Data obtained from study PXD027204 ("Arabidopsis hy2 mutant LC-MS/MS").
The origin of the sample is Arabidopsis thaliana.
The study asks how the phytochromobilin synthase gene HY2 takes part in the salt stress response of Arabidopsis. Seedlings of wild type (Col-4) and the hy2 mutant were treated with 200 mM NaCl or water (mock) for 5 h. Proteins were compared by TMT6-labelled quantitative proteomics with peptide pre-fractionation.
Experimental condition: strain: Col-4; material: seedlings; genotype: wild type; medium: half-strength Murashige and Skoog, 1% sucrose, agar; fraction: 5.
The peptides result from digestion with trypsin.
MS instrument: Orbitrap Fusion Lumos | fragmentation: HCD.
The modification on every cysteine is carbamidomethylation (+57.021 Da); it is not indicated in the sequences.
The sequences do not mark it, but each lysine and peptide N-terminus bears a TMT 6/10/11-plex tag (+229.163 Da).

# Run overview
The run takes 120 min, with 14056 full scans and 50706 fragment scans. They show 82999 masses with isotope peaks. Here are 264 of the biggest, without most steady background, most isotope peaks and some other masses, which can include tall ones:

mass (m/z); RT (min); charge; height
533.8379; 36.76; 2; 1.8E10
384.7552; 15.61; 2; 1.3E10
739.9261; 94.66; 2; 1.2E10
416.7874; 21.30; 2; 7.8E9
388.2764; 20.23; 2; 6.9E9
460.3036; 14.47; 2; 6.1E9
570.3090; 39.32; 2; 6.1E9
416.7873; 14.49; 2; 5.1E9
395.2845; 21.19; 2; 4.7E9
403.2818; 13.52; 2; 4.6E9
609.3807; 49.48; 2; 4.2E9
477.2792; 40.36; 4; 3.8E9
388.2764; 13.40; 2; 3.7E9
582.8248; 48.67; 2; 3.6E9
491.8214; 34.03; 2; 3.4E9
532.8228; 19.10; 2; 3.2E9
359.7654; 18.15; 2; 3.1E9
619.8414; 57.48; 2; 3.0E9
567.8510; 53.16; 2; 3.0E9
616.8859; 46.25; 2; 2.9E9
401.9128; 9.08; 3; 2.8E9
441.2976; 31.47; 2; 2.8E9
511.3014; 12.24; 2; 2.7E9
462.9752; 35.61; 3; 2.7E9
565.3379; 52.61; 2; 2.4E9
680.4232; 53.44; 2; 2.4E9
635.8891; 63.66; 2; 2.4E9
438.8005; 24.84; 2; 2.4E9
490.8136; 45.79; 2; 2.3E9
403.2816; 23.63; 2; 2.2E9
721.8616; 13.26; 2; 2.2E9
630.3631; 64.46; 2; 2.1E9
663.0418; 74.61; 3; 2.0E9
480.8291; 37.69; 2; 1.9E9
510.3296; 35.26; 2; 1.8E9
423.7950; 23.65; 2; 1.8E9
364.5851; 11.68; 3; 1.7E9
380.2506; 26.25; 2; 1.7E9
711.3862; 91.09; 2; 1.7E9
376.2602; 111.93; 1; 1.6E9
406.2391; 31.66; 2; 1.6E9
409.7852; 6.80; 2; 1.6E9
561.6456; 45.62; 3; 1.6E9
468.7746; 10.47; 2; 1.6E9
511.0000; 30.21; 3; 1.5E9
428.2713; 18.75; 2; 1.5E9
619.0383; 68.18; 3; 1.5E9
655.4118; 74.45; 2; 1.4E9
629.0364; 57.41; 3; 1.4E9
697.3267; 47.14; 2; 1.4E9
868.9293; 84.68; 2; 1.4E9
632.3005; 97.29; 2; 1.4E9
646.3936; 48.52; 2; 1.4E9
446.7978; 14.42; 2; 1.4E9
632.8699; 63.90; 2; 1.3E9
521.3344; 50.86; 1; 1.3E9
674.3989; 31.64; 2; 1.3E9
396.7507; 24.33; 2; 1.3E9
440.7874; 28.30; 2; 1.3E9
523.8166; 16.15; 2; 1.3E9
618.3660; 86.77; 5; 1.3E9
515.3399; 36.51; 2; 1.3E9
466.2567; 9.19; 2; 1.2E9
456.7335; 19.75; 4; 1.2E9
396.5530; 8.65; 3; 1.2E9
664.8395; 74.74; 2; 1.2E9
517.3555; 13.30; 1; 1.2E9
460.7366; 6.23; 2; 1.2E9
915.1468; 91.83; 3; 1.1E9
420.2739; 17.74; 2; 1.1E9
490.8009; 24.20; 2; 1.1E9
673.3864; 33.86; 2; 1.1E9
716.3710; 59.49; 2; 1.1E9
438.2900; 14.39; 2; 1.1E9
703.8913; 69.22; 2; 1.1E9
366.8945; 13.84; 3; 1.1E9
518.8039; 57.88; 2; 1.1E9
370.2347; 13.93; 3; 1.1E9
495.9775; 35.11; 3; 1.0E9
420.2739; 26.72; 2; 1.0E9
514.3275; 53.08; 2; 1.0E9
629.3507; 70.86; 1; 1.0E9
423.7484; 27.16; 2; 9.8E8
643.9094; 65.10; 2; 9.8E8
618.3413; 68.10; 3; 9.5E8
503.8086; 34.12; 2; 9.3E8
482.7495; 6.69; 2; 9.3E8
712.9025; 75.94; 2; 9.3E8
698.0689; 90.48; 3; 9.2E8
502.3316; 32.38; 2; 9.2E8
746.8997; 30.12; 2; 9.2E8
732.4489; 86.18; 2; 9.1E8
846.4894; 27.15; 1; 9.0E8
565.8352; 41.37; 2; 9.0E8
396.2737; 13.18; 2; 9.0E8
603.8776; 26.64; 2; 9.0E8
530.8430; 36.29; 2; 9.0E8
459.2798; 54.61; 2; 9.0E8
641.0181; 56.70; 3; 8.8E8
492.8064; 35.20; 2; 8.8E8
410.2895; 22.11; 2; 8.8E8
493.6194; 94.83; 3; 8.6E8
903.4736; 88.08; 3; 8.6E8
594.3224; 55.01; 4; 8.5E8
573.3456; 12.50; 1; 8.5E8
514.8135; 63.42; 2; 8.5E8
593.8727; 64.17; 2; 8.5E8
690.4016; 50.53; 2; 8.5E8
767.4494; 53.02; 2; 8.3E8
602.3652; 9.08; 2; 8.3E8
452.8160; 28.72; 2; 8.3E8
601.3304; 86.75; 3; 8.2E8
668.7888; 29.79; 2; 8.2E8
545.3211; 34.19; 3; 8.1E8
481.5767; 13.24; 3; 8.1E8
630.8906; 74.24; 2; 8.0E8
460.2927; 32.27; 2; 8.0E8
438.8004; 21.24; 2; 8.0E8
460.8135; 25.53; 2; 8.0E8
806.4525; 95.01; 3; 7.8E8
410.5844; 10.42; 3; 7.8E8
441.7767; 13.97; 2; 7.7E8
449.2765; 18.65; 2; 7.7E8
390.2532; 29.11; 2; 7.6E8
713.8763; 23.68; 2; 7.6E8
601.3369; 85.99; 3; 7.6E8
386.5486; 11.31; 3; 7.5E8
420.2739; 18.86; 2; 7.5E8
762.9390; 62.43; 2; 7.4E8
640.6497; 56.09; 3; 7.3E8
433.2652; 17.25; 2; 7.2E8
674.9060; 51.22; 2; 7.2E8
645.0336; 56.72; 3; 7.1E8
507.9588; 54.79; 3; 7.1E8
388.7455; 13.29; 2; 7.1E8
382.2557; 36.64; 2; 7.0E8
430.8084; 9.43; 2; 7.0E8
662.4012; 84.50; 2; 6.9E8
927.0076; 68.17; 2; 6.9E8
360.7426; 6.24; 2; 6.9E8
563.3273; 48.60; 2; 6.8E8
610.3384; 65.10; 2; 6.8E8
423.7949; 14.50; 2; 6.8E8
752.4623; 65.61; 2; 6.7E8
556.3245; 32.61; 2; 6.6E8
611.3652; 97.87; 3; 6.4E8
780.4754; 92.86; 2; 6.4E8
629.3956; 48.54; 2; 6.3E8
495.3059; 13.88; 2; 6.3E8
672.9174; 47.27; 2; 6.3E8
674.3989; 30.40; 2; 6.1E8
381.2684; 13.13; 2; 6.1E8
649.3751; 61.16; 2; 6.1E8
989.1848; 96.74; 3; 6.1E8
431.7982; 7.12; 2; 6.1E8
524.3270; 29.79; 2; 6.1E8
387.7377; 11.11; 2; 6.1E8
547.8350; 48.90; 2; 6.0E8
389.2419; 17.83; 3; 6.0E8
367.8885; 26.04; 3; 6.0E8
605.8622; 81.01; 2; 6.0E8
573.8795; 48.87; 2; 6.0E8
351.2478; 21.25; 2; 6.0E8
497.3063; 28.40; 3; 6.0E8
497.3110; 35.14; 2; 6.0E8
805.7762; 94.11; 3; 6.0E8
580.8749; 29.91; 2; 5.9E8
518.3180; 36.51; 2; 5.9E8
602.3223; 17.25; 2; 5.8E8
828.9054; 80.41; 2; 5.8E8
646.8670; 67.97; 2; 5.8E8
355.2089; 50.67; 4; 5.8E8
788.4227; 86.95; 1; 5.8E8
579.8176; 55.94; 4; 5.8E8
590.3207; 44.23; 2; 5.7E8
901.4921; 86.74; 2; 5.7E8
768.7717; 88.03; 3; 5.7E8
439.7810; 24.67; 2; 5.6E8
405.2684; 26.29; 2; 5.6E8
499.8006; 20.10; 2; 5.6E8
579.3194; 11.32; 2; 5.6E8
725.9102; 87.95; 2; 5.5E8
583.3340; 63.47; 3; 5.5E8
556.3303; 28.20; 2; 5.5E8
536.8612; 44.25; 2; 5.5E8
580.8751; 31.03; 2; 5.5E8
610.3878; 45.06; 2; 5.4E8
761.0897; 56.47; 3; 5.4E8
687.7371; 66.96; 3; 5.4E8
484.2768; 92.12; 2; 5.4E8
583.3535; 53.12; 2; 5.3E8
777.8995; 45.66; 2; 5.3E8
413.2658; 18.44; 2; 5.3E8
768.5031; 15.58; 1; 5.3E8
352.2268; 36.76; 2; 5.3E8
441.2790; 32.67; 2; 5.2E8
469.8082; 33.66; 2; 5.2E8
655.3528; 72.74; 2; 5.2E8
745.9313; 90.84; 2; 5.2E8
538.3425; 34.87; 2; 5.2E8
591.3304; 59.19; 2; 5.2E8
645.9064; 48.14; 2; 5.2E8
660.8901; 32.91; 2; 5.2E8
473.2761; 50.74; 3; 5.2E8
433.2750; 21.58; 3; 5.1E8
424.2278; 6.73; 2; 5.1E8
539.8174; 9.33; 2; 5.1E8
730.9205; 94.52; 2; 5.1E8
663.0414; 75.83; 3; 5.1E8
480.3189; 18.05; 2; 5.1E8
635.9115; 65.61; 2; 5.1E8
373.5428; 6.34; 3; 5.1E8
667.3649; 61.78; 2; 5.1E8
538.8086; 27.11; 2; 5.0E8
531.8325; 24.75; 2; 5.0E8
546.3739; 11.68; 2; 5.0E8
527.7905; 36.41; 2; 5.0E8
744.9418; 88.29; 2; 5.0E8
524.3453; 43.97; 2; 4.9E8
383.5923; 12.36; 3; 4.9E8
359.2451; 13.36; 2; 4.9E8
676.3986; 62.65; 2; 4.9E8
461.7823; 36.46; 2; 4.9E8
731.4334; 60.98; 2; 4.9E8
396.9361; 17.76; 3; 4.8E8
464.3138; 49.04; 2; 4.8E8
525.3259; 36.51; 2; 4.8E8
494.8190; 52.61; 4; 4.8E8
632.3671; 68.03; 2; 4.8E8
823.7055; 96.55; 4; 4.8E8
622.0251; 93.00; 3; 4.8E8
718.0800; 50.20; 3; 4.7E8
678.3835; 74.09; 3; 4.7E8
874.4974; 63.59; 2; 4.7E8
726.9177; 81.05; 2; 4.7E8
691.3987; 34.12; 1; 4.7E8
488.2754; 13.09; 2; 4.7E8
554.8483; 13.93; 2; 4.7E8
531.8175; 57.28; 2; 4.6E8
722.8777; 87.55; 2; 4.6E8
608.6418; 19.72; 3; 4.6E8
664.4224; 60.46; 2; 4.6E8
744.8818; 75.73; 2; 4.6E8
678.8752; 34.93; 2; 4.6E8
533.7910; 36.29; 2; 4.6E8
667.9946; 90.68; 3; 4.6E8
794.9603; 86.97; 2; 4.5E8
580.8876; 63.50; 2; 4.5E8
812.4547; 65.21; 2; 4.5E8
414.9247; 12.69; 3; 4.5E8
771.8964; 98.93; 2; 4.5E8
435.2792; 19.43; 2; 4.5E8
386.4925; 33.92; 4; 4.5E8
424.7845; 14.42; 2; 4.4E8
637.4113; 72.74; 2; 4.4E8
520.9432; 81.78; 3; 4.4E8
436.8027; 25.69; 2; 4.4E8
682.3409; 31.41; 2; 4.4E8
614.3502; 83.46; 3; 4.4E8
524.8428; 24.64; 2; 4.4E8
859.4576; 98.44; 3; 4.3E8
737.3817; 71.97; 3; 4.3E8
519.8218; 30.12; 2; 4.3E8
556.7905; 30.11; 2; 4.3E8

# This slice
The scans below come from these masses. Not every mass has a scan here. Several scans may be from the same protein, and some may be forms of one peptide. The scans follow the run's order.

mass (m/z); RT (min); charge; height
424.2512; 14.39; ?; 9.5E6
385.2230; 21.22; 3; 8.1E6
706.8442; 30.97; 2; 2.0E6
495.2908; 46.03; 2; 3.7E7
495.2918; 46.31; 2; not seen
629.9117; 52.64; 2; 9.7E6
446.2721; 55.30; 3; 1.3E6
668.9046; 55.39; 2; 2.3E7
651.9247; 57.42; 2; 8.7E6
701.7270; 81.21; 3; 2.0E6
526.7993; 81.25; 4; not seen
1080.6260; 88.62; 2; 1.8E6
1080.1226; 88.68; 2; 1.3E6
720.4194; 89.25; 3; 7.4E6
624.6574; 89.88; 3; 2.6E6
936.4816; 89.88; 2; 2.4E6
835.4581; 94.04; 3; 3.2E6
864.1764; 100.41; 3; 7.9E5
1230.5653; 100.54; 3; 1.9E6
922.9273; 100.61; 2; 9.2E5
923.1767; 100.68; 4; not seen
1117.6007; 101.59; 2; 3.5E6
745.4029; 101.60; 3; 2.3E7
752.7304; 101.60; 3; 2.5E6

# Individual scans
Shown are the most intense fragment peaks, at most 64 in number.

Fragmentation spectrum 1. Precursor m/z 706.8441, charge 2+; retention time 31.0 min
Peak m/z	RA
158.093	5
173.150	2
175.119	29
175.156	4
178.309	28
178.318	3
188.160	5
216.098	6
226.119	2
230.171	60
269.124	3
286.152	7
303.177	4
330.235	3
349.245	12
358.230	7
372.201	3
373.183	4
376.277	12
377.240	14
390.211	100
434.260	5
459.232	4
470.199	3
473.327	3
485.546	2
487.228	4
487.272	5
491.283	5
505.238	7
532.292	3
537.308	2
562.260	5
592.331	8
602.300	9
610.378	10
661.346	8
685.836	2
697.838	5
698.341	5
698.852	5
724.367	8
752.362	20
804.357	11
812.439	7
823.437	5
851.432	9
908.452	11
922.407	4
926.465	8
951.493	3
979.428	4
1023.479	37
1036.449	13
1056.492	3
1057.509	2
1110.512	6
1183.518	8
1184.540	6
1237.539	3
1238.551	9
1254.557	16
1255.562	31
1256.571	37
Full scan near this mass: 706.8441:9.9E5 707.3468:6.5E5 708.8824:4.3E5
Candidates, best first:
1. FGGTCVGNSER - 99%
Source protein: Bifunctional aspartokinase/homoserine dehydrogenase 1, chloroplastic (AKHSDH1, Q9SA18)
Fragment matches:
158.093 y(1)-NH3
175.119 y(1)
216.098 internal GGT
230.171 whole tag
286.152 y(2)-H2O
349.245 a(1)
373.183 y(3)-H2O
377.240 b(1)
434.260 b(2)
487.228 y(4)-H2O
491.283 b(3)
505.238 y(4)
562.260 y(5)
592.331 b(4)
697.838 precursor-H2O^2
698.341 precursor-H2O^2 M+1
724.367 a(5)
752.362 b(5)
823.437 a(6)
851.432 b(6)
908.452 b(7)
922.407 y(8)
979.428 y(9)
1036.449 y(10)
Another precursor seems to contribute: QEDSDSFK (2+, m/z 707.37): y(1) 376.277, b(2) 487.272, b(3) 602.300, y(3) 610.378, b(5) 804.357, y(5) 812.439

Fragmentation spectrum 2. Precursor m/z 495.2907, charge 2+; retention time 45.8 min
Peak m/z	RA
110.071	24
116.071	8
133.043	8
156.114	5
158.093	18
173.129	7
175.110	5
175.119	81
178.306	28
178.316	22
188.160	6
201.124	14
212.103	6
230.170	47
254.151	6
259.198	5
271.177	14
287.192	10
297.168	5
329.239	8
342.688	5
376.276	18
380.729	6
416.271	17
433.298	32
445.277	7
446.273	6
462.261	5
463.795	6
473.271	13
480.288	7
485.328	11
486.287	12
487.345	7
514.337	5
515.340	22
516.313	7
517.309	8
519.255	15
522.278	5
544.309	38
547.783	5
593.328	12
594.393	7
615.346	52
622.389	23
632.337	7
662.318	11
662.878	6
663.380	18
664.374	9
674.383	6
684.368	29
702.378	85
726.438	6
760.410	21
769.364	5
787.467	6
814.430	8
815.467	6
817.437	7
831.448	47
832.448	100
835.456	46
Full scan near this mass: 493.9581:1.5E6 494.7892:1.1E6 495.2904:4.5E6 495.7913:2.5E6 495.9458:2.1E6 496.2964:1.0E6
Candidates, best first:
1. GWAASIR - 98%
Source protein: Probable phosphoribosylformylglycinamidine synthase, chloroplastic/mitochondrial (At1g74260, Q9M8D3)
Fragment matches:
158.093 y(1)-NH3
175.119 y(1)
230.170 whole tag
259.198 a(1)
271.177 y(2)-NH3
287.192 b(1)
445.277 a(2)
446.273 y(4)
473.271 b(2)
486.287 precursor-H2O^2
516.313 a(3)
517.309 y(5)
544.309 b(3)
615.346 b(4)
674.383 a(5)
684.368 b(5)-H2O
702.378 b(5)
787.467 a(6)
815.467 b(6)
Another precursor seems to contribute: VSVPNQISAGER (3+, m/z 495.95): b(2) 416.271, b(3) 515.340, y(5) 519.255, y(6) 632.337, b(5) 726.438

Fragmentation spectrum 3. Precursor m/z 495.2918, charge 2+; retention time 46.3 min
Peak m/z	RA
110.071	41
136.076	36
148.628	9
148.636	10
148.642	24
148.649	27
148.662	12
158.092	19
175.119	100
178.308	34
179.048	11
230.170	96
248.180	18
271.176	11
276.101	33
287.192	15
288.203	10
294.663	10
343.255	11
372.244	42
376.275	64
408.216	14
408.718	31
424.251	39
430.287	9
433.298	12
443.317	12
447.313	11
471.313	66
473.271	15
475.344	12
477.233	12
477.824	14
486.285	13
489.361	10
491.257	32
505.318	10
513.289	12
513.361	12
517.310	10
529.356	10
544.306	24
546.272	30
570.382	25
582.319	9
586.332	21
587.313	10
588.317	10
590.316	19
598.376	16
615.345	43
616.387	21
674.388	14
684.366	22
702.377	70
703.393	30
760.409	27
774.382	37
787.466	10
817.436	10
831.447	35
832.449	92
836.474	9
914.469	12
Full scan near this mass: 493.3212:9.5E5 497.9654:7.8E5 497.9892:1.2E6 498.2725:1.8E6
Same precursor as scan 2. Shared peaks include that scan's b(1), b(2), b(3), b(4), b(5), y(1) and y(5).
Candidates, best first:
1. GWAASIR - 98%
Source protein: Probable phosphoribosylformylglycinamidine synthase, chloroplastic/mitochondrial (At1g74260, Q9M8D3)
Fragment matches:
158.092 y(1)-NH3
175.119 y(1)
230.170 whole tag
271.176 y(2)-NH3
287.192 b(1)
288.203 y(2)
473.271 b(2)
486.285 precursor-H2O^2
517.310 y(5)
544.306 b(3)
615.345 b(4)
684.366 b(5)-H2O
702.377 b(5)
703.393 y(6)

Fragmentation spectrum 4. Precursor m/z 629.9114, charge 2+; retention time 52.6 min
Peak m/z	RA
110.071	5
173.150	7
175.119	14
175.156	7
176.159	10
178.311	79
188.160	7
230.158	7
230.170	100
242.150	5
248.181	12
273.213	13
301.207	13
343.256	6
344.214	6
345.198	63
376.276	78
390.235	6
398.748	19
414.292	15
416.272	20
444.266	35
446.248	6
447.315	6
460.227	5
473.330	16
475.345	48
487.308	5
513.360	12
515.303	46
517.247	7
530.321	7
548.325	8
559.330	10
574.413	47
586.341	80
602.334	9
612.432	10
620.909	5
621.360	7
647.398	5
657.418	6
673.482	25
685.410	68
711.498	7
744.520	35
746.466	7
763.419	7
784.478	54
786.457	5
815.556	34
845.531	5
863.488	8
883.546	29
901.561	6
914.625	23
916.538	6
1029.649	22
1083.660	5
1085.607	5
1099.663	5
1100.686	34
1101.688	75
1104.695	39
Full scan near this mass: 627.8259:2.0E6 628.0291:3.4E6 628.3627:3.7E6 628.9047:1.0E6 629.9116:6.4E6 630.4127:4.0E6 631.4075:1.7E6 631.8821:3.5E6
Candidates, best first:
1. DVAAVVVK - 99%
Source protein: Bifunctional aspartokinase/homoserine dehydrogenase 1, chloroplastic (AKHSDH1, Q9SA18)
Fragment matches:
230.170 whole tag
242.150 internal VAA
345.198 b(1)
376.276 y(1)
416.272 a(2)
444.266 b(2)
475.345 y(2)
487.308 a(3)
515.303 b(3)
574.413 y(3)
586.341 b(4)
620.909 precursor-H2O^2
657.418 a(5)
673.482 y(4)
685.410 b(5)
744.520 y(5)
784.478 b(6)
815.556 y(6)
883.546 b(7)
914.625 y(7)

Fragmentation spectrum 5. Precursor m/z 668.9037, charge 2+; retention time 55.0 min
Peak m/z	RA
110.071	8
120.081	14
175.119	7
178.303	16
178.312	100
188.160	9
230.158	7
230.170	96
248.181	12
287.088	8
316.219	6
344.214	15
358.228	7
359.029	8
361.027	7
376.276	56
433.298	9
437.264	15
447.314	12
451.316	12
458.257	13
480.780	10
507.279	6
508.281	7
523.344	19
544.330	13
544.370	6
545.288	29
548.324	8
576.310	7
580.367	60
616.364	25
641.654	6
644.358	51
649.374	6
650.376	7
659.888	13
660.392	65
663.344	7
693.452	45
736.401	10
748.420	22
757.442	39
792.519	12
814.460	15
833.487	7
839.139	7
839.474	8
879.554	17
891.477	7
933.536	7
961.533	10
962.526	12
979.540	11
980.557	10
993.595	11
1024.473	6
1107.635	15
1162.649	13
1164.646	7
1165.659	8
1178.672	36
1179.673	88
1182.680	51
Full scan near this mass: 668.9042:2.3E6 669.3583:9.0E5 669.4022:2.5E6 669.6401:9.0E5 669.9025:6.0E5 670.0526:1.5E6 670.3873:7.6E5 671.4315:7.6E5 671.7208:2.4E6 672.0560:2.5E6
Candidates, best first:
1. NNSVIGFK - 99%
Source protein: Probable phosphoribosylformylglycinamidine synthase, chloroplastic/mitochondrial (At1g74260, Q9M8D3)
Fragment matches:
120.081 Imm-F
230.170 whole tag
316.219 a(1)
344.214 b(1)
376.276 y(1)
458.257 b(2)
523.344 y(2)
545.288 b(3)
580.367 y(3)
616.364 a(4)
644.358 b(4)
660.392 precursor-NH3^2
693.452 y(4)
757.442 b(5)
792.519 y(5)
814.460 b(6)
879.554 y(6)
933.536 a(7)
961.533 b(7)
993.595 y(7)

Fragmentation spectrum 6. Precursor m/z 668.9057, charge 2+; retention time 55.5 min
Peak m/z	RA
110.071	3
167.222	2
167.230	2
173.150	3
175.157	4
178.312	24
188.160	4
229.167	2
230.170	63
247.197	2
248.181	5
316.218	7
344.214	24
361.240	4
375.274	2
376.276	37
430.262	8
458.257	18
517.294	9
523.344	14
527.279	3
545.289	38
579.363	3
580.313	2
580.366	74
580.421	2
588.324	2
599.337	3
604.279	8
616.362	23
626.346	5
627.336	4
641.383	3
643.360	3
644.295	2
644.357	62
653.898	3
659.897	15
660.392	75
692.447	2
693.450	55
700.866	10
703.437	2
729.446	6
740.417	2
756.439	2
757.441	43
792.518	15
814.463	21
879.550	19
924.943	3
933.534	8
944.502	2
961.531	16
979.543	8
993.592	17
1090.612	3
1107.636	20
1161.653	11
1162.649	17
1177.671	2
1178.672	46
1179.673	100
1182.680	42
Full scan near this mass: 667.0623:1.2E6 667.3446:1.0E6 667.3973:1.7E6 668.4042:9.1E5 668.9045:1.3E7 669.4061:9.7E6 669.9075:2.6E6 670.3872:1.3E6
The same precursor as scan 5. Recurring here: scan 5's b(7), y(1), y(2), y(3), y(4), y(5), y(6) and y(7).
Candidates, best first:
1. NNSVIGFK - 99%
Source protein: Probable phosphoribosylformylglycinamidine synthase, chloroplastic/mitochondrial (At1g74260, Q9M8D3)
Fragment matches:
230.170 whole tag
316.218 a(1)
344.214 b(1)
376.276 y(1)
430.262 a(2)
458.257 b(2)
517.294 a(3)
523.344 y(2)
527.279 b(3)-H2O
545.289 b(3)
580.366 y(3)
616.362 a(4)
626.346 b(4)-H2O
627.336 b(4)-NH3
644.357 b(4)
659.897 precursor-H2O^2
660.392 precursor-NH3^2
693.450 y(4)
729.446 a(5)
740.417 b(5)-NH3
757.441 b(5)
792.518 y(5)
814.463 b(6)
879.550 y(6)
933.534 a(7)
944.502 b(7)-NH3
961.531 b(7)
993.592 y(7)

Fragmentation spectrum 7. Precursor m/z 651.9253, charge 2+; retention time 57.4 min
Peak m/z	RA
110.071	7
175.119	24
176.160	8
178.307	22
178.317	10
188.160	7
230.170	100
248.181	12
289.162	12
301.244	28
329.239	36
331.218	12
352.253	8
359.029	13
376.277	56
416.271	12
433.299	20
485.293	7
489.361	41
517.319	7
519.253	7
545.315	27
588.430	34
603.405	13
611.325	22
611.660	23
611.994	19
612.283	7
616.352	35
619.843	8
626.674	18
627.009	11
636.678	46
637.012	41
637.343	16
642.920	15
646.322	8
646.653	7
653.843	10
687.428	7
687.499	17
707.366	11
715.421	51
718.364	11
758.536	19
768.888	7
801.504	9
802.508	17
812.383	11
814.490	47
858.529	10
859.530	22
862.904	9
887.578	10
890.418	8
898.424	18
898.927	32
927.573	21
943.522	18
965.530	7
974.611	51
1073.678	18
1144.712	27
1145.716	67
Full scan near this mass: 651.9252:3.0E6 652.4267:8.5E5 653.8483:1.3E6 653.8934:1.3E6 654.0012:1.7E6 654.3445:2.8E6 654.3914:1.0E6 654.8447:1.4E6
Candidates, best first:
1. VSEAVVLK - 99%
Source protein: Bifunctional aspartokinase/homoserine dehydrogenase 1, chloroplastic (AKHSDH1, Q9SA18)
Fragment matches:
230.170 whole tag
301.244 a(1)
329.239 b(1)
376.277 y(1)
416.271 b(2)
489.361 y(2)
517.319 a(3)
545.315 b(3)
588.430 y(3)
616.352 b(4)
642.920 precursor-H2O^2
687.428 a(5)
687.499 y(4)
715.421 b(5)
758.536 y(5)
814.490 b(6)
887.578 y(6)
927.573 b(7)
974.611 y(7)

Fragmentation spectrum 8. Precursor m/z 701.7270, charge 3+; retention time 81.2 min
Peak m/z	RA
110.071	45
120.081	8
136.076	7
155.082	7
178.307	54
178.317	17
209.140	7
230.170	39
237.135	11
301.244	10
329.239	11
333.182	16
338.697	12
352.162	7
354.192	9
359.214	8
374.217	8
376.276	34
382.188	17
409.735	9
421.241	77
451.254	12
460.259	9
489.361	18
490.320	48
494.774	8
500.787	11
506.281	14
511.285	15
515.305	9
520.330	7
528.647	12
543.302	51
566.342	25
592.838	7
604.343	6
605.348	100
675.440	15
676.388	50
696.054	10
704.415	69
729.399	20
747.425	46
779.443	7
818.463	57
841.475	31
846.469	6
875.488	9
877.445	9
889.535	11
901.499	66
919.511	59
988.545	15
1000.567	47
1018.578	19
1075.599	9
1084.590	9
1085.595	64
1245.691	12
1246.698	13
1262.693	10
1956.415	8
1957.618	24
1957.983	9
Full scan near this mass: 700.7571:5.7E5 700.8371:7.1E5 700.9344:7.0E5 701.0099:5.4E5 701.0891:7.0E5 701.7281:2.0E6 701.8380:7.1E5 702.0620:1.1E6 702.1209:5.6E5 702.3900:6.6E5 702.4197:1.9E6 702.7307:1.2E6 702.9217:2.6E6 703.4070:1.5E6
Candidates, best first:
1. EFVAAATVPFHVDNK - 99%
Source protein: Serine carboxypeptidase-like 48 (SCPL48, Q56WF8)
Fragment matches:
110.071 Imm-H
120.081 Imm-F
209.140 internal HV-CO
230.170 whole tag
237.135 internal HV
352.162 internal HVD
359.214 b(1)
376.276 y(1)
382.188 internal PFH
421.241 y(5)^2
490.320 y(2)
494.774 y(6)^2
506.281 b(2)
543.302 y(7)^2
592.838 y(8)^2
605.348 b(3)
676.388 b(4)
696.054 precursor-NH3^3
704.415 y(4)
747.425 b(5)
818.463 b(6)
841.475 y(5)
901.499 b(7)-H2O
919.511 b(7)
988.545 y(6)
1000.567 b(8)-H2O
1018.578 b(8)
1085.595 y(7)
1262.693 b(10)

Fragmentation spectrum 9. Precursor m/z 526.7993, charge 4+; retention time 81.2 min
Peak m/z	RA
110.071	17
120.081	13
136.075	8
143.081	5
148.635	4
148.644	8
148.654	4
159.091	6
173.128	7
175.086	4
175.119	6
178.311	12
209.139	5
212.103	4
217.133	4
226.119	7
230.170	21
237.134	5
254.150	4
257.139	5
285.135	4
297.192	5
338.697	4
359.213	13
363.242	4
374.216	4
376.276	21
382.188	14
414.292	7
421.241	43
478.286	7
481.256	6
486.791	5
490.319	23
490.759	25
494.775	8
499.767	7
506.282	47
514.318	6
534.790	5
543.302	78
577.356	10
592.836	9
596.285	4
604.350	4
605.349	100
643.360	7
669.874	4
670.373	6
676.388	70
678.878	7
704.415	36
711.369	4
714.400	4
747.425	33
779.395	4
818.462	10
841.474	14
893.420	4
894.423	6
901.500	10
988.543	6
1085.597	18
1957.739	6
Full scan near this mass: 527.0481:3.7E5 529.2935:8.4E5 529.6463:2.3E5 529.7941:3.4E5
Candidates, best first:
1. EFVAAATVPFHVDNK as its M+1 isotope - 99%
Source protein: Serine carboxypeptidase-like 48 (SCPL48, Q56WF8)
Fragment matches:
110.071 Imm-H
120.081 Imm-F
143.081 internal AA
209.139 internal HV-CO
230.170 whole tag
237.134 internal HV
257.139 internal FH-CO
285.135 internal FH
359.213 b(1)
376.276 y(1)
382.188 internal PFH
421.241 y(5)^2
478.286 a(2)
481.256 internal VPFH
490.319 y(2)
494.775 y(6)^2
506.282 b(2)
534.790 y(7)-NH3^2
543.302 y(7)^2
577.356 a(3)
592.836 y(8)^2
596.285 internal PFHVD
605.349 b(3)
643.360 y(9)^2
669.874 y(10)-H2O^2
670.373 y(10)-H2O^2 M+1
676.388 b(4)
678.878 y(10)^2
704.415 y(4)
714.400 y(11)^2
747.425 b(5)
818.462 b(6)
841.474 y(5)
901.500 b(7)-H2O
988.543 y(6)
1085.597 y(7)

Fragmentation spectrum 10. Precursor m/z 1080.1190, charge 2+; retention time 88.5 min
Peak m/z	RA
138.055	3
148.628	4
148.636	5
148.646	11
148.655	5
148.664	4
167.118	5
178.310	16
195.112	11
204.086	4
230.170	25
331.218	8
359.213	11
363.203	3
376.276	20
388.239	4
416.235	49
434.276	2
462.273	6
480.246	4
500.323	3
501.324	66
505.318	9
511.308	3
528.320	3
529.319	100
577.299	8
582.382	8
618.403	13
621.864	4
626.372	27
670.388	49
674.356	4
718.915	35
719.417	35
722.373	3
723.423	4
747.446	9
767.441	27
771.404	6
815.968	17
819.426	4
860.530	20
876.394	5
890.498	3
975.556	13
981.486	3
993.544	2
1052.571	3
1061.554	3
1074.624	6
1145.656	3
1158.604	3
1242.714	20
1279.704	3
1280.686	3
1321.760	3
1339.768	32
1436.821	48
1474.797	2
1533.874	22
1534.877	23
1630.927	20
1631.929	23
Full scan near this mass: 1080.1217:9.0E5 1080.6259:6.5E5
Candidates, best first:
1. EGLPPPPPAVDLELEK - 99%
Source protein: Probable phosphoribosylformylglycinamidine synthase, chloroplastic/mitochondrial (At1g74260, Q9M8D3)
Fragment matches:
167.118 internal PP-CO
195.112 internal PP
230.170 whole tag
331.218 a(1)
359.213 b(1)
363.203 internal PPPA
376.276 y(1)
388.239 a(2)
416.235 b(2)
462.273 internal PPPAV
480.246 internal PPAVD
501.324 a(3)
505.318 y(2)
511.308 b(3)-H2O
529.319 b(3)
577.299 internal PPPAVD
618.403 y(3)
621.864 y(9)^2
626.372 b(4)
670.388 y(10)^2
718.915 y(11)^2
719.417 y(11)^2 M+1
723.423 b(5)
747.446 y(4)
767.441 y(12)^2
815.968 y(13)^2
860.530 y(5)
975.556 y(6)
1074.624 y(7)
1145.656 y(8)
1242.714 y(9)
1321.760 y(10)-H2O
1339.768 y(10)
1436.821 y(11)
1533.874 y(12)
1534.877 y(12) M+1
1630.927 y(13)
1631.929 y(13) M+1

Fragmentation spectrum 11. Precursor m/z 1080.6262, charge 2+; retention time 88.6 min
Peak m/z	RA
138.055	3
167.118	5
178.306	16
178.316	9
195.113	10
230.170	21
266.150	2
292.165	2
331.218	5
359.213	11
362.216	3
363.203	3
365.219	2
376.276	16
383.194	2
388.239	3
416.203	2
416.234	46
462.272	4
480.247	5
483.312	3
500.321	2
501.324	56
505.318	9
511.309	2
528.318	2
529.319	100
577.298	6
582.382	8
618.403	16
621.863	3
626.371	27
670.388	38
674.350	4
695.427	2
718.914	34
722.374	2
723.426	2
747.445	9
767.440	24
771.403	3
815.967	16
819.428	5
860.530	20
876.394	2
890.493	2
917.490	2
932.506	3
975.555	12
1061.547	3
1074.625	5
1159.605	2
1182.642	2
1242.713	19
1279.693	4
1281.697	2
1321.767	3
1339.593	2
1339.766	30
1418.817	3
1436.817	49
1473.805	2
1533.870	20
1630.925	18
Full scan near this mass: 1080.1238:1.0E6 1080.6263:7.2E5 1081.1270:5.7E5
Candidates, best first:
1. EGLPPPPPAVDLELEK as its M+1 isotope - 99%
Source protein: Probable phosphoribosylformylglycinamidine synthase, chloroplastic/mitochondrial (At1g74260, Q9M8D3)
Fragment matches:
167.118 internal PP-CO
195.113 internal PP
230.170 whole tag
266.150 internal PPA
292.165 internal PPP
331.218 a(1)
359.213 b(1)
363.203 internal PPPA
365.219 internal GLPP
376.276 y(1)
383.194 internal PAVD
388.239 a(2)
416.234 b(2)
462.272 internal PPPAV
480.247 internal PPAVD
501.324 a(3)
505.318 y(2)
511.309 b(3)-H2O
529.319 b(3)
577.298 internal PPPAVD
618.403 y(3)
621.863 y(9)^2
626.371 b(4)
670.388 y(10)^2
695.427 a(5)
718.914 y(11)^2
723.426 b(5)
747.445 y(4)
767.440 y(12)^2
815.967 y(13)^2
860.530 y(5)
975.555 y(6)
1074.625 y(7)
1242.713 y(9)
1281.697 b(11)-H2O
1321.767 y(10)-H2O
1339.766 y(10)
1418.817 y(11)-H2O
1436.817 y(11)
1533.870 y(12)
1630.925 y(13)

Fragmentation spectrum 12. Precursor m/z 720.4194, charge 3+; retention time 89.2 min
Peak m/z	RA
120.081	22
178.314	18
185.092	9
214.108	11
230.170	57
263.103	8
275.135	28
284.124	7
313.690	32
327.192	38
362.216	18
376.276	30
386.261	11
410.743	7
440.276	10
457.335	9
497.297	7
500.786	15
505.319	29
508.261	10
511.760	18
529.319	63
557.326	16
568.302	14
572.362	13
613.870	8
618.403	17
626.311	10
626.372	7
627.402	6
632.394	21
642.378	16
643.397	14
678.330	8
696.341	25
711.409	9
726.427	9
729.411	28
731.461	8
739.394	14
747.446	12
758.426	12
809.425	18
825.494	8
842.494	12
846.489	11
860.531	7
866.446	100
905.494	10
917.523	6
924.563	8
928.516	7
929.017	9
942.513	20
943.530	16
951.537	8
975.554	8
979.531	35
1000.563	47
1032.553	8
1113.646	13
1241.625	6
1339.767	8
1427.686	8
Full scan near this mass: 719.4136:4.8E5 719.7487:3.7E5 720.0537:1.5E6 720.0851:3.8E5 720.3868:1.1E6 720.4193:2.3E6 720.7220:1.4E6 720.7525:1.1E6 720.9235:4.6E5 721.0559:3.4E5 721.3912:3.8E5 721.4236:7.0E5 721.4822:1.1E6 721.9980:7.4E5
The same neutral mass as scan 10, at another charge. Shared peaks include scan 10's b(4), y(1), y(2), y(3), y(4), y(5), y(6) and y(10).
Candidates, best first:
1. EGLPPPPPAVDLELEK - 99%
Source protein: Probable phosphoribosylformylglycinamidine synthase, chloroplastic/mitochondrial (At1g74260, Q9M8D3)
Fragment matches:
230.170 whole tag
376.276 y(1)
505.319 y(2)
529.319 b(3)
618.403 y(3)
626.372 b(4)
747.446 y(4)
860.531 y(5)
917.523 b(7)
975.554 y(6)
1339.767 y(10)

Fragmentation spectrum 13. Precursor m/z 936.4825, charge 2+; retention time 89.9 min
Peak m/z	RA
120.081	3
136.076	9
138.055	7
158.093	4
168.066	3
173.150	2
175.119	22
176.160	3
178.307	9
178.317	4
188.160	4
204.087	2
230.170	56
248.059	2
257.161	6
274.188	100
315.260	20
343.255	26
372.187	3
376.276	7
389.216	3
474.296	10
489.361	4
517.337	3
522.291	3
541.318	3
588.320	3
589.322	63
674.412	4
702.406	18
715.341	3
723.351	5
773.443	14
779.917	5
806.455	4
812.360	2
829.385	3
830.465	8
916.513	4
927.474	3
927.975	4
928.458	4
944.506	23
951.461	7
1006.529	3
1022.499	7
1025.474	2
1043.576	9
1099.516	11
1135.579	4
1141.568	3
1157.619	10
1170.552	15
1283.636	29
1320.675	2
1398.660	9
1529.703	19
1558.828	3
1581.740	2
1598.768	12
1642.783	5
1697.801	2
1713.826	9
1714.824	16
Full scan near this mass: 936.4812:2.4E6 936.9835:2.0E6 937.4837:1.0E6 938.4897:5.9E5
Candidates, best first:
1. IMDIAGNVNYYDVR - 99%
Source protein: Serine carboxypeptidase-like 48 (SCPL48, Q56WF8)
Fragment matches:
136.076 Imm-Y
158.093 y(1)-NH3
175.119 y(1)
230.170 whole tag
257.161 y(2)-NH3
274.188 y(2)
315.260 a(1)
343.255 b(1)
372.187 y(3)-NH3
389.216 y(3)
474.296 b(2)
589.322 b(3)
674.412 a(4)
702.406 b(4)
715.341 y(5)
773.443 b(5)
812.360 y(6)-NH3
829.385 y(6)
830.465 b(6)
916.513 a(7)
927.474 precursor-H2O^2
927.975 precursor-NH3^2
928.458 y(7)
944.506 b(7)
1025.474 y(8)-NH3
1043.576 b(8)
1099.516 y(9)
1157.619 b(9)
1170.552 y(10)
1283.636 y(11)
1320.675 b(10)
1398.660 y(12)
1529.703 y(13)
1581.740 b(12)-NH3
1598.768 b(12)

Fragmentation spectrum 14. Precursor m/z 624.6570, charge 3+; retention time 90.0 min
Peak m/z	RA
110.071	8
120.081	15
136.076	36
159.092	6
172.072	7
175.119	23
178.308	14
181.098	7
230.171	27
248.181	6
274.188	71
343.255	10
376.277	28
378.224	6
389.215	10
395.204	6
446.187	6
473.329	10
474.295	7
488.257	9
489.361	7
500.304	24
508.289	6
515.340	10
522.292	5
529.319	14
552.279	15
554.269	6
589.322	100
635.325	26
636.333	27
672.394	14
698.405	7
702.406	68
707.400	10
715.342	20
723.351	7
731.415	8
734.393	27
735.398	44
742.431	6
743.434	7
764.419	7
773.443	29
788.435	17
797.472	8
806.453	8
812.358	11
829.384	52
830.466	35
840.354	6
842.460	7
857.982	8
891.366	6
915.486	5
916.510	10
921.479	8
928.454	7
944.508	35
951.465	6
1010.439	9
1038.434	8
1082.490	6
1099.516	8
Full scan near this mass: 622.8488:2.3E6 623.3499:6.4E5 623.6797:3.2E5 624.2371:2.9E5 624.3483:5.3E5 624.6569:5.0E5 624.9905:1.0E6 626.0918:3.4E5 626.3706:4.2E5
The same neutral mass as scan 13, in a different charge state and at about the same time. Recurring here: scan 13's b(7), y(1), y(2), y(3), y(5), y(6), y(7) and y(9).
Candidates, best first:
1. IMDIAGNVNYYDVR - 99%
Source protein: Serine carboxypeptidase-like 48 (SCPL48, Q56WF8)
Fragment matches:
136.076 Imm-Y
172.072 internal GN
175.119 y(1)
230.171 whole tag
274.188 y(2)
343.255 b(1)
389.215 y(3)
474.295 b(2)
552.279 y(4)
589.322 b(3)
702.406 b(4)
715.342 y(5)
773.443 b(5)
812.358 y(6)-NH3
829.384 y(6)
830.466 b(6)
916.510 a(7)
928.454 y(7)
944.508 b(7)
1082.490 y(9)-NH3
1099.516 y(9)

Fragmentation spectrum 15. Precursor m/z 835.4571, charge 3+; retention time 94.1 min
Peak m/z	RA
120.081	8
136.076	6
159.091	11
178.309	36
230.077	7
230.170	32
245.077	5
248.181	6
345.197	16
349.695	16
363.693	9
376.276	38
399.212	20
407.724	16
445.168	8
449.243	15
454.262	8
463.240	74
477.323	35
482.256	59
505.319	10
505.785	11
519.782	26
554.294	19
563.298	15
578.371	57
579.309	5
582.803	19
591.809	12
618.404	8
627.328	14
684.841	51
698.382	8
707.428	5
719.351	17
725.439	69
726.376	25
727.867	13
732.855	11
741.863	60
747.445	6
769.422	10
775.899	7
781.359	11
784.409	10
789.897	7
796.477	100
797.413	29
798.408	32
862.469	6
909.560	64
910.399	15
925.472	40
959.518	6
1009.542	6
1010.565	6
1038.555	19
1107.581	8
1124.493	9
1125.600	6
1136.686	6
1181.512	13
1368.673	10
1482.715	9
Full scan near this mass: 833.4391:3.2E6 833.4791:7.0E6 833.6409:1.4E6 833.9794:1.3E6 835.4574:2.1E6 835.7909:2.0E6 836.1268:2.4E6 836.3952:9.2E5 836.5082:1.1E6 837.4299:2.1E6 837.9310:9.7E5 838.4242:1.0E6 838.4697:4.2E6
Candidates, best first:
1. DHPFAQLSGADNIIAFTTK - 99%
Source protein: Bifunctional aspartokinase/homoserine dehydrogenase 1, chloroplastic (AKHSDH1, Q9SA18)
Fragment matches:
120.081 Imm-F
230.077 internal DN
230.170 whole tag
345.197 b(1)
363.693 b(4)^2
376.276 y(1)
399.212 b(5)^2
454.262 a(2)
463.240 b(6)^2
477.323 y(2)
482.256 b(2)
519.782 b(7)^2
554.294 b(8)-H2O^2
563.298 b(8)^2
578.371 y(3)
579.309 b(3)
582.803 b(9)-H2O^2
591.809 b(9)^2
627.328 b(10)^2
684.841 b(11)^2
698.382 a(4)
707.428 y(4)-H2O
725.439 y(4)
726.376 b(4)
732.855 b(12)-H2O^2
741.863 b(12)^2
769.422 a(5)
789.897 b(13)-NH3^2
796.477 y(5)
797.413 b(5)
798.408 b(13)^2
909.560 y(6)
925.472 b(6)
1010.565 a(7)
1038.555 b(7)
1107.581 b(8)-H2O
1136.686 y(8)
1368.673 b(11)
1482.715 b(12)

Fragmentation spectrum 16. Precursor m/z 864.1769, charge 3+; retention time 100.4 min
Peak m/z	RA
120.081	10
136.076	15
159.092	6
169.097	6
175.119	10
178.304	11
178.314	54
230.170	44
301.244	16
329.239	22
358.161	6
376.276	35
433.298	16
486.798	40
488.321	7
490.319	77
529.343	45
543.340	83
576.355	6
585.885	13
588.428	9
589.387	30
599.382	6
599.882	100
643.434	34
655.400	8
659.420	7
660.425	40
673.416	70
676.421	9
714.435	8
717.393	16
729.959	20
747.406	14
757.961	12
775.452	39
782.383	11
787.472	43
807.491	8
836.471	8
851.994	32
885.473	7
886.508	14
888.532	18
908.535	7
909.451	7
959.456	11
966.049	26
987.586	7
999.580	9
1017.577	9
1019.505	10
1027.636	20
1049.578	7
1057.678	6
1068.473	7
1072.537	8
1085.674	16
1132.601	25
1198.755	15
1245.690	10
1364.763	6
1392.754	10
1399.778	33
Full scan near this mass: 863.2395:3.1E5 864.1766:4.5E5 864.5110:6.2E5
Candidates, best first:
1. KNSPSIIFIDELDAVGGK - 99%
Source protein: Probable inactive ATP-dependent zinc metalloprotease FTSHI 3, chloroplastic (FTSHI3, Q9M895)
Fragment matches:
120.081 Imm-F
230.170 whole tag
358.161 internal IDE
376.276 y(1)
433.298 y(2)
486.798 b(5)^2
490.319 y(3)
543.340 b(6)^2
589.387 y(4)
599.882 b(7)^2
660.425 y(5)
673.416 b(8)^2
729.959 b(9)^2
775.452 y(6)
787.472 b(10)^2
851.994 b(11)^2
888.532 y(7)
908.535 b(12)^2
966.049 b(13)^2
1017.577 y(8)
1057.678 a(6)
1085.674 b(6)
1132.601 y(9)
1198.755 b(7)
1245.690 y(10)
1392.754 y(11)

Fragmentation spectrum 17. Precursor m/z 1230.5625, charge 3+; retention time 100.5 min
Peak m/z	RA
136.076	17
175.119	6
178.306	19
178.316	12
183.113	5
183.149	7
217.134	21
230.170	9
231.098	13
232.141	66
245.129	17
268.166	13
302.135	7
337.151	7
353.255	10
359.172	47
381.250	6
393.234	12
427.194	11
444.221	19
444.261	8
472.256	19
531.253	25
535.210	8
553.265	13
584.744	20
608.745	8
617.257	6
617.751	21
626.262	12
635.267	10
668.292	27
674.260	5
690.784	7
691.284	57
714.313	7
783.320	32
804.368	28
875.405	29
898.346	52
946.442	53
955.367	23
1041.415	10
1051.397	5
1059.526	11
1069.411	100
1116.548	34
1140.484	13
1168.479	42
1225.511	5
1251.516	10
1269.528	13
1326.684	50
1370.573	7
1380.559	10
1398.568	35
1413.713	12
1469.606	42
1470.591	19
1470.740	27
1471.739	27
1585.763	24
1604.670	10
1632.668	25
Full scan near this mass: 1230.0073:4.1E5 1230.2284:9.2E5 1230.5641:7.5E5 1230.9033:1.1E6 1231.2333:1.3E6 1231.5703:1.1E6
Candidates, best first:
1. YCDDDGNVTEAYPFNLN[Deamidated]GSPLGIAAICSPDGR as its M+1 isotope - 90%
Source protein: Probable phosphoribosylformylglycinamidine synthase, chloroplastic/mitochondrial (At1g74260, Q9M8D3)
Fragment matches:
136.076 Imm-Y
175.119 y(1)
217.134 internal PF-CO
230.170 whole tag
231.098 internal TE
232.141 y(2)
245.129 internal PF
268.166 internal PLG
302.135 internal TEA
359.172 internal PFN
381.250 internal PLGI
393.234 b(1)
427.194 y(4)-NH3
444.221 y(4)
472.256 internal PFNL
531.253 y(5)
553.265 b(2)
668.292 b(3)
674.260 y(6)-NH3
691.284 y(6)
783.320 b(4)
804.368 y(7)
875.405 y(8)
898.346 b(5)
946.442 y(9)
955.367 b(6)
1041.415 a(7)
1051.397 b(7)-H2O
1059.526 y(10)
1069.411 b(7)
1116.548 y(11)
1140.484 a(8)
1168.479 b(8)
1251.516 b(9)-H2O
1269.528 b(9)
1326.684 y(13)
1370.573 a(10)
1380.559 b(10)-H2O
1398.568 b(10)
1413.713 y(14)
1469.606 b(11)
1470.740 y(15)
1471.739 y(15) M+1
1585.763 y(16)
1604.670 a(12)
1632.668 b(12)

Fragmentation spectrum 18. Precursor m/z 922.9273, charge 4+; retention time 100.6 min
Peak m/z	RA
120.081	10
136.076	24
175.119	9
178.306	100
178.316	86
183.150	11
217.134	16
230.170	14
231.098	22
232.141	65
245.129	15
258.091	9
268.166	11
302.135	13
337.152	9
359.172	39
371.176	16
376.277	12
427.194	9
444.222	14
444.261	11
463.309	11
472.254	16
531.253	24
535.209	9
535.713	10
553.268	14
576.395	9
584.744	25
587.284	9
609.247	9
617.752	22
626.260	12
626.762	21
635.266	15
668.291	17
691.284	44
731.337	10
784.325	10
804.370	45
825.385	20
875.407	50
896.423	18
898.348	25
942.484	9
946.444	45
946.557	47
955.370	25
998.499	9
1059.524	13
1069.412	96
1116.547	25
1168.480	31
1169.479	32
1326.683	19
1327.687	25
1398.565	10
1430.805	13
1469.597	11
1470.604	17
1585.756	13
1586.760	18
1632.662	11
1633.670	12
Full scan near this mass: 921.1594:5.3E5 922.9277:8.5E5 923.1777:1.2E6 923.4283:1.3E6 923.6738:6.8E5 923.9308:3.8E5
Candidates, best first:
1. YCDDDGNVTEAYPFNLN[Deamidated]GSPLGIAAICSPDGR - 80%
Source protein: Probable phosphoribosylformylglycinamidine synthase, chloroplastic/mitochondrial (At1g74260, Q9M8D3), if the peptide is right
Fragment matches:
120.081 Imm-F
136.076 Imm-Y
175.119 y(1)
217.134 internal PF-CO
230.170 whole tag
231.098 internal TE
232.141 y(2)
245.129 internal PF
268.166 internal PLG
302.135 internal TEA
359.172 internal PFN
427.194 y(4)-NH3
444.222 y(4)
472.254 internal PFNL
531.253 y(5)
553.268 b(2)
587.284 internal PFNLN[Deamidated]
668.291 b(3)
691.284 y(6)
804.370 y(7)
875.407 y(8)
898.348 b(5)
946.444 y(9)
955.370 b(6)
1059.524 y(10)
1069.412 b(7)
1116.547 y(11)
1168.480 b(8)
1169.479 b(8) M+1
1326.683 y(13)
1327.687 y(13) M+1
1398.565 b(10)
1469.597 b(11)
1470.604 b(11) M+1
1585.756 y(16)
1586.760 y(16) M+1
1632.662 b(12)
1633.670 b(12) M+1

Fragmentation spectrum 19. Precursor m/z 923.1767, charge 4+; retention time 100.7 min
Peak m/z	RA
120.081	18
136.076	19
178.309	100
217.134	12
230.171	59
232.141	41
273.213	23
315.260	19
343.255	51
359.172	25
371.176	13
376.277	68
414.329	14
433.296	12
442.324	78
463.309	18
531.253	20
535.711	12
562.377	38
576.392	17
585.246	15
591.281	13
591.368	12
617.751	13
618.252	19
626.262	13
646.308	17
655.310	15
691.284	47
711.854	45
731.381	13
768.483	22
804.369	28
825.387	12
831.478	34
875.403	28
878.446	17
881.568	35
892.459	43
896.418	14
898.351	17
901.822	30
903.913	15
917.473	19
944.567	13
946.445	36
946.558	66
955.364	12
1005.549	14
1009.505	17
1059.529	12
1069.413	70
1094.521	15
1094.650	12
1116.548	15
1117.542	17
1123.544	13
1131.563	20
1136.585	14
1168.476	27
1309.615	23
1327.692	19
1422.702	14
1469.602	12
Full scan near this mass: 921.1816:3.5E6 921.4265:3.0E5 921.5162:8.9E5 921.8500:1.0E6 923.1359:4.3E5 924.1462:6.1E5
Candidates, best first:
1. YCDDDGNVTEAYPFNLN[Deamidated]GSPLGIAAICSPDGR as its M+1 isotope - 70%
2. YCDDDGNVTEAYPFN[Deamidated]LNGSPLGIAAICSPDGR as its M+1 isotope - 15%
Source protein: Probable phosphoribosylformylglycinamidine synthase, chloroplastic/mitochondrial (At1g74260, Q9M8D3)
Fragment matches (best match):
120.081 Imm-F
136.076 Imm-Y
230.171 whole tag
232.141 y(2)
359.172 internal PFN
531.253 y(5)
691.284 y(6)
804.369 y(7)
875.403 y(8)
898.351 b(5)
946.445 y(9)
955.364 b(6)
1059.529 y(10)
1069.413 b(7)
1116.548 y(11)
1117.542 y(11) M+1
1168.476 b(8)
1469.602 b(11)

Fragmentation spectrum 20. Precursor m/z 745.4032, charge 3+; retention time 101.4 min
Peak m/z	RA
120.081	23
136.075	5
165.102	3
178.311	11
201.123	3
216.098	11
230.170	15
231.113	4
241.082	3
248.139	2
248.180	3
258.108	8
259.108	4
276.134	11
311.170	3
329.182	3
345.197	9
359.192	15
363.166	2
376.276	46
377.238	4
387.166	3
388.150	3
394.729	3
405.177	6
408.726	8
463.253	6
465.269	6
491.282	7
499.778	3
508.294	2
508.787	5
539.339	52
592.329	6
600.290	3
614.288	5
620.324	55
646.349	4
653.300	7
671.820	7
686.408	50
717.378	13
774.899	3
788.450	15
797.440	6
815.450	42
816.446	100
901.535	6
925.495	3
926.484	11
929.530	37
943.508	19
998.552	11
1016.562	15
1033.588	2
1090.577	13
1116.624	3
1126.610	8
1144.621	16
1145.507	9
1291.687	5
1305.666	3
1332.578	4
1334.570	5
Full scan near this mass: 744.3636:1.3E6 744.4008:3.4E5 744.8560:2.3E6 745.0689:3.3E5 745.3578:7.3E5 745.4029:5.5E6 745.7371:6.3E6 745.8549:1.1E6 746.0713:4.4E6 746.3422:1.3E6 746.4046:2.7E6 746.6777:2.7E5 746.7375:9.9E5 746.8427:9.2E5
Candidates, best first:
1. FNEPVLSQFQEFYK - 99%
Source protein: Probable phosphoribosylformylglycinamidine synthase, chloroplastic/mitochondrial (At1g74260, Q9M8D3)
Fragment matches:
120.081 Imm-F
136.075 Imm-Y
201.123 internal LS
216.098 internal SQ
230.170 whole tag
248.139 internal QF-CO
258.108 internal QE
276.134 internal QF
311.170 internal LSQ-H2O
329.182 internal LSQ
363.166 internal SQF
376.276 y(1)
377.238 b(1)
387.166 internal FQE-H2O
405.177 internal FQE
463.253 y(5)-H2O^2
491.282 b(2)
539.339 y(2)
592.329 a(3)
620.324 b(3)
686.408 y(3)
717.378 b(4)
788.450 a(5)
797.440 y(4)-H2O
815.450 y(4)
816.446 b(5)
901.535 a(6)
925.495 y(5)-H2O
926.484 y(5)-NH3
929.530 b(6)
943.508 y(5)
998.552 b(7)-H2O
1016.562 b(7)
1090.577 y(6)
1116.624 a(8)
1126.610 b(8)-H2O
1144.621 b(8)
1291.687 b(9)
1305.666 y(8)

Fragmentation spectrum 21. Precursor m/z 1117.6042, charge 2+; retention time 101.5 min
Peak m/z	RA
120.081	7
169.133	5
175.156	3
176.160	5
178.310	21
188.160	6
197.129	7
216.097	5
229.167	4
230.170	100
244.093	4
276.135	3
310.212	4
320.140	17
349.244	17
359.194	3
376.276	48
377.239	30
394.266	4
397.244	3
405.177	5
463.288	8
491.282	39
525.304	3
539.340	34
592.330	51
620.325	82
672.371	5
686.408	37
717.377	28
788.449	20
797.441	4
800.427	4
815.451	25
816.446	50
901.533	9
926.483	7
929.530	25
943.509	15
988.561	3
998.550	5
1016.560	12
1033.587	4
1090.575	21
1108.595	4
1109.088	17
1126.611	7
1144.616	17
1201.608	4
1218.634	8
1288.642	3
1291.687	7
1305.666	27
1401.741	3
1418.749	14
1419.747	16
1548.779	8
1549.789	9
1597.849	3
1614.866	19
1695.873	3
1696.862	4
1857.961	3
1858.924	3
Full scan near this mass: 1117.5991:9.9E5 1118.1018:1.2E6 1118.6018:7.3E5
Same neutral mass as scan 20, in a different charge state and at about the same time. Recurring here: that scan's b(9), y(1), y(2), y(3), y(4), y(5), y(6) and y(8).
Candidates, best first:
1. FNEPVLSQFQEFYK - 99%
Source protein: Probable phosphoribosylformylglycinamidine synthase, chloroplastic/mitochondrial (At1g74260, Q9M8D3)
Fragment matches:
120.081 Imm-F
169.133 internal PV-CO
197.129 internal PV
216.097 internal SQ
230.170 whole tag
244.093 internal NE
276.135 internal QF
310.212 internal PVL
349.244 a(1)
376.276 y(1)
377.239 b(1)
397.244 internal PVLS
405.177 internal FQE
463.288 a(2)
491.282 b(2)
525.304 internal PVLSQ
539.340 y(2)
592.330 a(3)
620.325 b(3)
672.371 internal PVLSQF
686.408 y(3)
717.377 b(4)
788.449 a(5)
797.441 y(4)-H2O
815.451 y(4)
816.446 b(5)
901.533 a(6)
926.483 y(5)-NH3
929.530 b(6)
943.509 y(5)
988.561 a(7)
998.550 b(7)-H2O
1016.560 b(7)
1090.575 y(6)
1108.595 precursor-H2O^2
1109.088 precursor-NH3^2
1126.611 b(8)-H2O
1144.616 b(8)
1201.608 y(7)-NH3
1218.634 y(7)
1288.642 y(8)-NH3
1291.687 b(9)
1305.666 y(8)
1401.741 b(10)-H2O
1418.749 y(9)
1419.747 b(10)
1548.779 b(11)
1549.789 b(11) M+1
1597.849 y(11)-NH3
1614.866 y(11)
1695.873 b(12)
1696.862 b(12) M+1
1857.961 y(13)
1858.924 b(13)

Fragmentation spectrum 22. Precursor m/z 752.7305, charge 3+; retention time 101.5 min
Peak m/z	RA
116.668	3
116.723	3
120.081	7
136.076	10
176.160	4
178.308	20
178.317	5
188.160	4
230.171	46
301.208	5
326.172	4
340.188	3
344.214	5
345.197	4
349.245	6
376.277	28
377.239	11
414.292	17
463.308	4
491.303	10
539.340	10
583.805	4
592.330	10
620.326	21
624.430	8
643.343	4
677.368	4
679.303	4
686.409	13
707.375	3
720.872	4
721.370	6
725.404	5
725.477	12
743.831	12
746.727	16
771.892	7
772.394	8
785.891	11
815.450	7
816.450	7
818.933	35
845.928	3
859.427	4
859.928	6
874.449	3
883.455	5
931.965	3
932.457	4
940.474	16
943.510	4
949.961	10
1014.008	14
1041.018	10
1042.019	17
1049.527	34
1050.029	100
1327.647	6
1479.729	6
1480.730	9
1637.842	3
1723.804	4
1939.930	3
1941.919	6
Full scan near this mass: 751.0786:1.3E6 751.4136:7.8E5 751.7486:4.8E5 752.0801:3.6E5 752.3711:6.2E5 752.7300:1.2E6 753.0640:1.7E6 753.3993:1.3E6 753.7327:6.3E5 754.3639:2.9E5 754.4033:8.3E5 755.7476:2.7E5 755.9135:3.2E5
Candidates, best first: not identified

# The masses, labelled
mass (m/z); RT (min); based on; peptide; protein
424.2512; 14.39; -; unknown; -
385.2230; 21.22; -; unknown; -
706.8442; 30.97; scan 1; FGGTCVGNSER; AKHSDH1
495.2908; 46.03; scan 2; GWAASIR; At1g74260
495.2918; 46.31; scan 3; GWAASIR; At1g74260
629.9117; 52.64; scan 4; DVAAVVVK; AKHSDH1
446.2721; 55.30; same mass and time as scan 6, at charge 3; NNSVIGFK; At1g74260
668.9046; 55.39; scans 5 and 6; NNSVIGFK; At1g74260
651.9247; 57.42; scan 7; VSEAVVLK; AKHSDH1
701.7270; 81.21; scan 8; EFVAAATVPFHVDNK; SCPL48
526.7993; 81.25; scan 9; EFVAAATVPFHVDNK as its M+1 isotope; SCPL48
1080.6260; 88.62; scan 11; EGLPPPPPAVDLELEK as its M+1 isotope; At1g74260
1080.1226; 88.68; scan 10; EGLPPPPPAVDLELEK; At1g74260
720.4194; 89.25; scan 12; EGLPPPPPAVDLELEK; At1g74260
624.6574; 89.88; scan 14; IMDIAGNVNYYDVR; SCPL48
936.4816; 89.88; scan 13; IMDIAGNVNYYDVR; SCPL48
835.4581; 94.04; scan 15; DHPFAQLSGADNIIAFTTK; AKHSDH1
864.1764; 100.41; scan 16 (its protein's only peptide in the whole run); KNSPSIIFIDELDAVGGK; FTSHI3 (rests on one peptide)
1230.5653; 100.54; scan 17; YCDDDGNVTEAYPFNLN[Deamidated]GSPLGIAAICSPDGR as its M+1 isotope; At1g74260
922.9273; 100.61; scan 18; YCDDDGNVTEAYPFNLN[Deamidated]GSPLGIAAICSPDGR (uncertain); At1g74260, if the peptide is right
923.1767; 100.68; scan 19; YCDDDGNVTEAYPFNLN[Deamidated]GSPLGIAAICSPDGR as its M+1 isotope (uncertain); At1g74260
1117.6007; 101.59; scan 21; FNEPVLSQFQEFYK; At1g74260
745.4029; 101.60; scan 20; FNEPVLSQFQEFYK; At1g74260
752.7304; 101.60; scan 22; unknown; -

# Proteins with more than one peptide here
- Scans 1, 4, 7 and 15: 4 peptides of Bifunctional aspartokinase/homoserine dehydrogenase 1, chloroplastic (AKHSDH1, Q9SA18). These scans cover residues 89-99, 102-109, 322-329 and 855-873 of its 911 residues.
- Scans 2, 3, 5, 6, 10, 11, 12, 17, 19, 20 and 21: 5 peptides of Probable phosphoribosylformylglycinamidine synthase, chloroplastic/mitochondrial (At1g74260, Q9M8D3). These scans cover residues 348-355, 696-711, 1205-1225 and 1328-1359 of its 1407 residues. Scan 18 may belong here too.
- Scans 8, 9, 13 and 14: 2 peptides of Serine carboxypeptidase-like 48 (SCPL48, Q56WF8). These scans cover residues 333-346 and 443-457 of its 510 residues.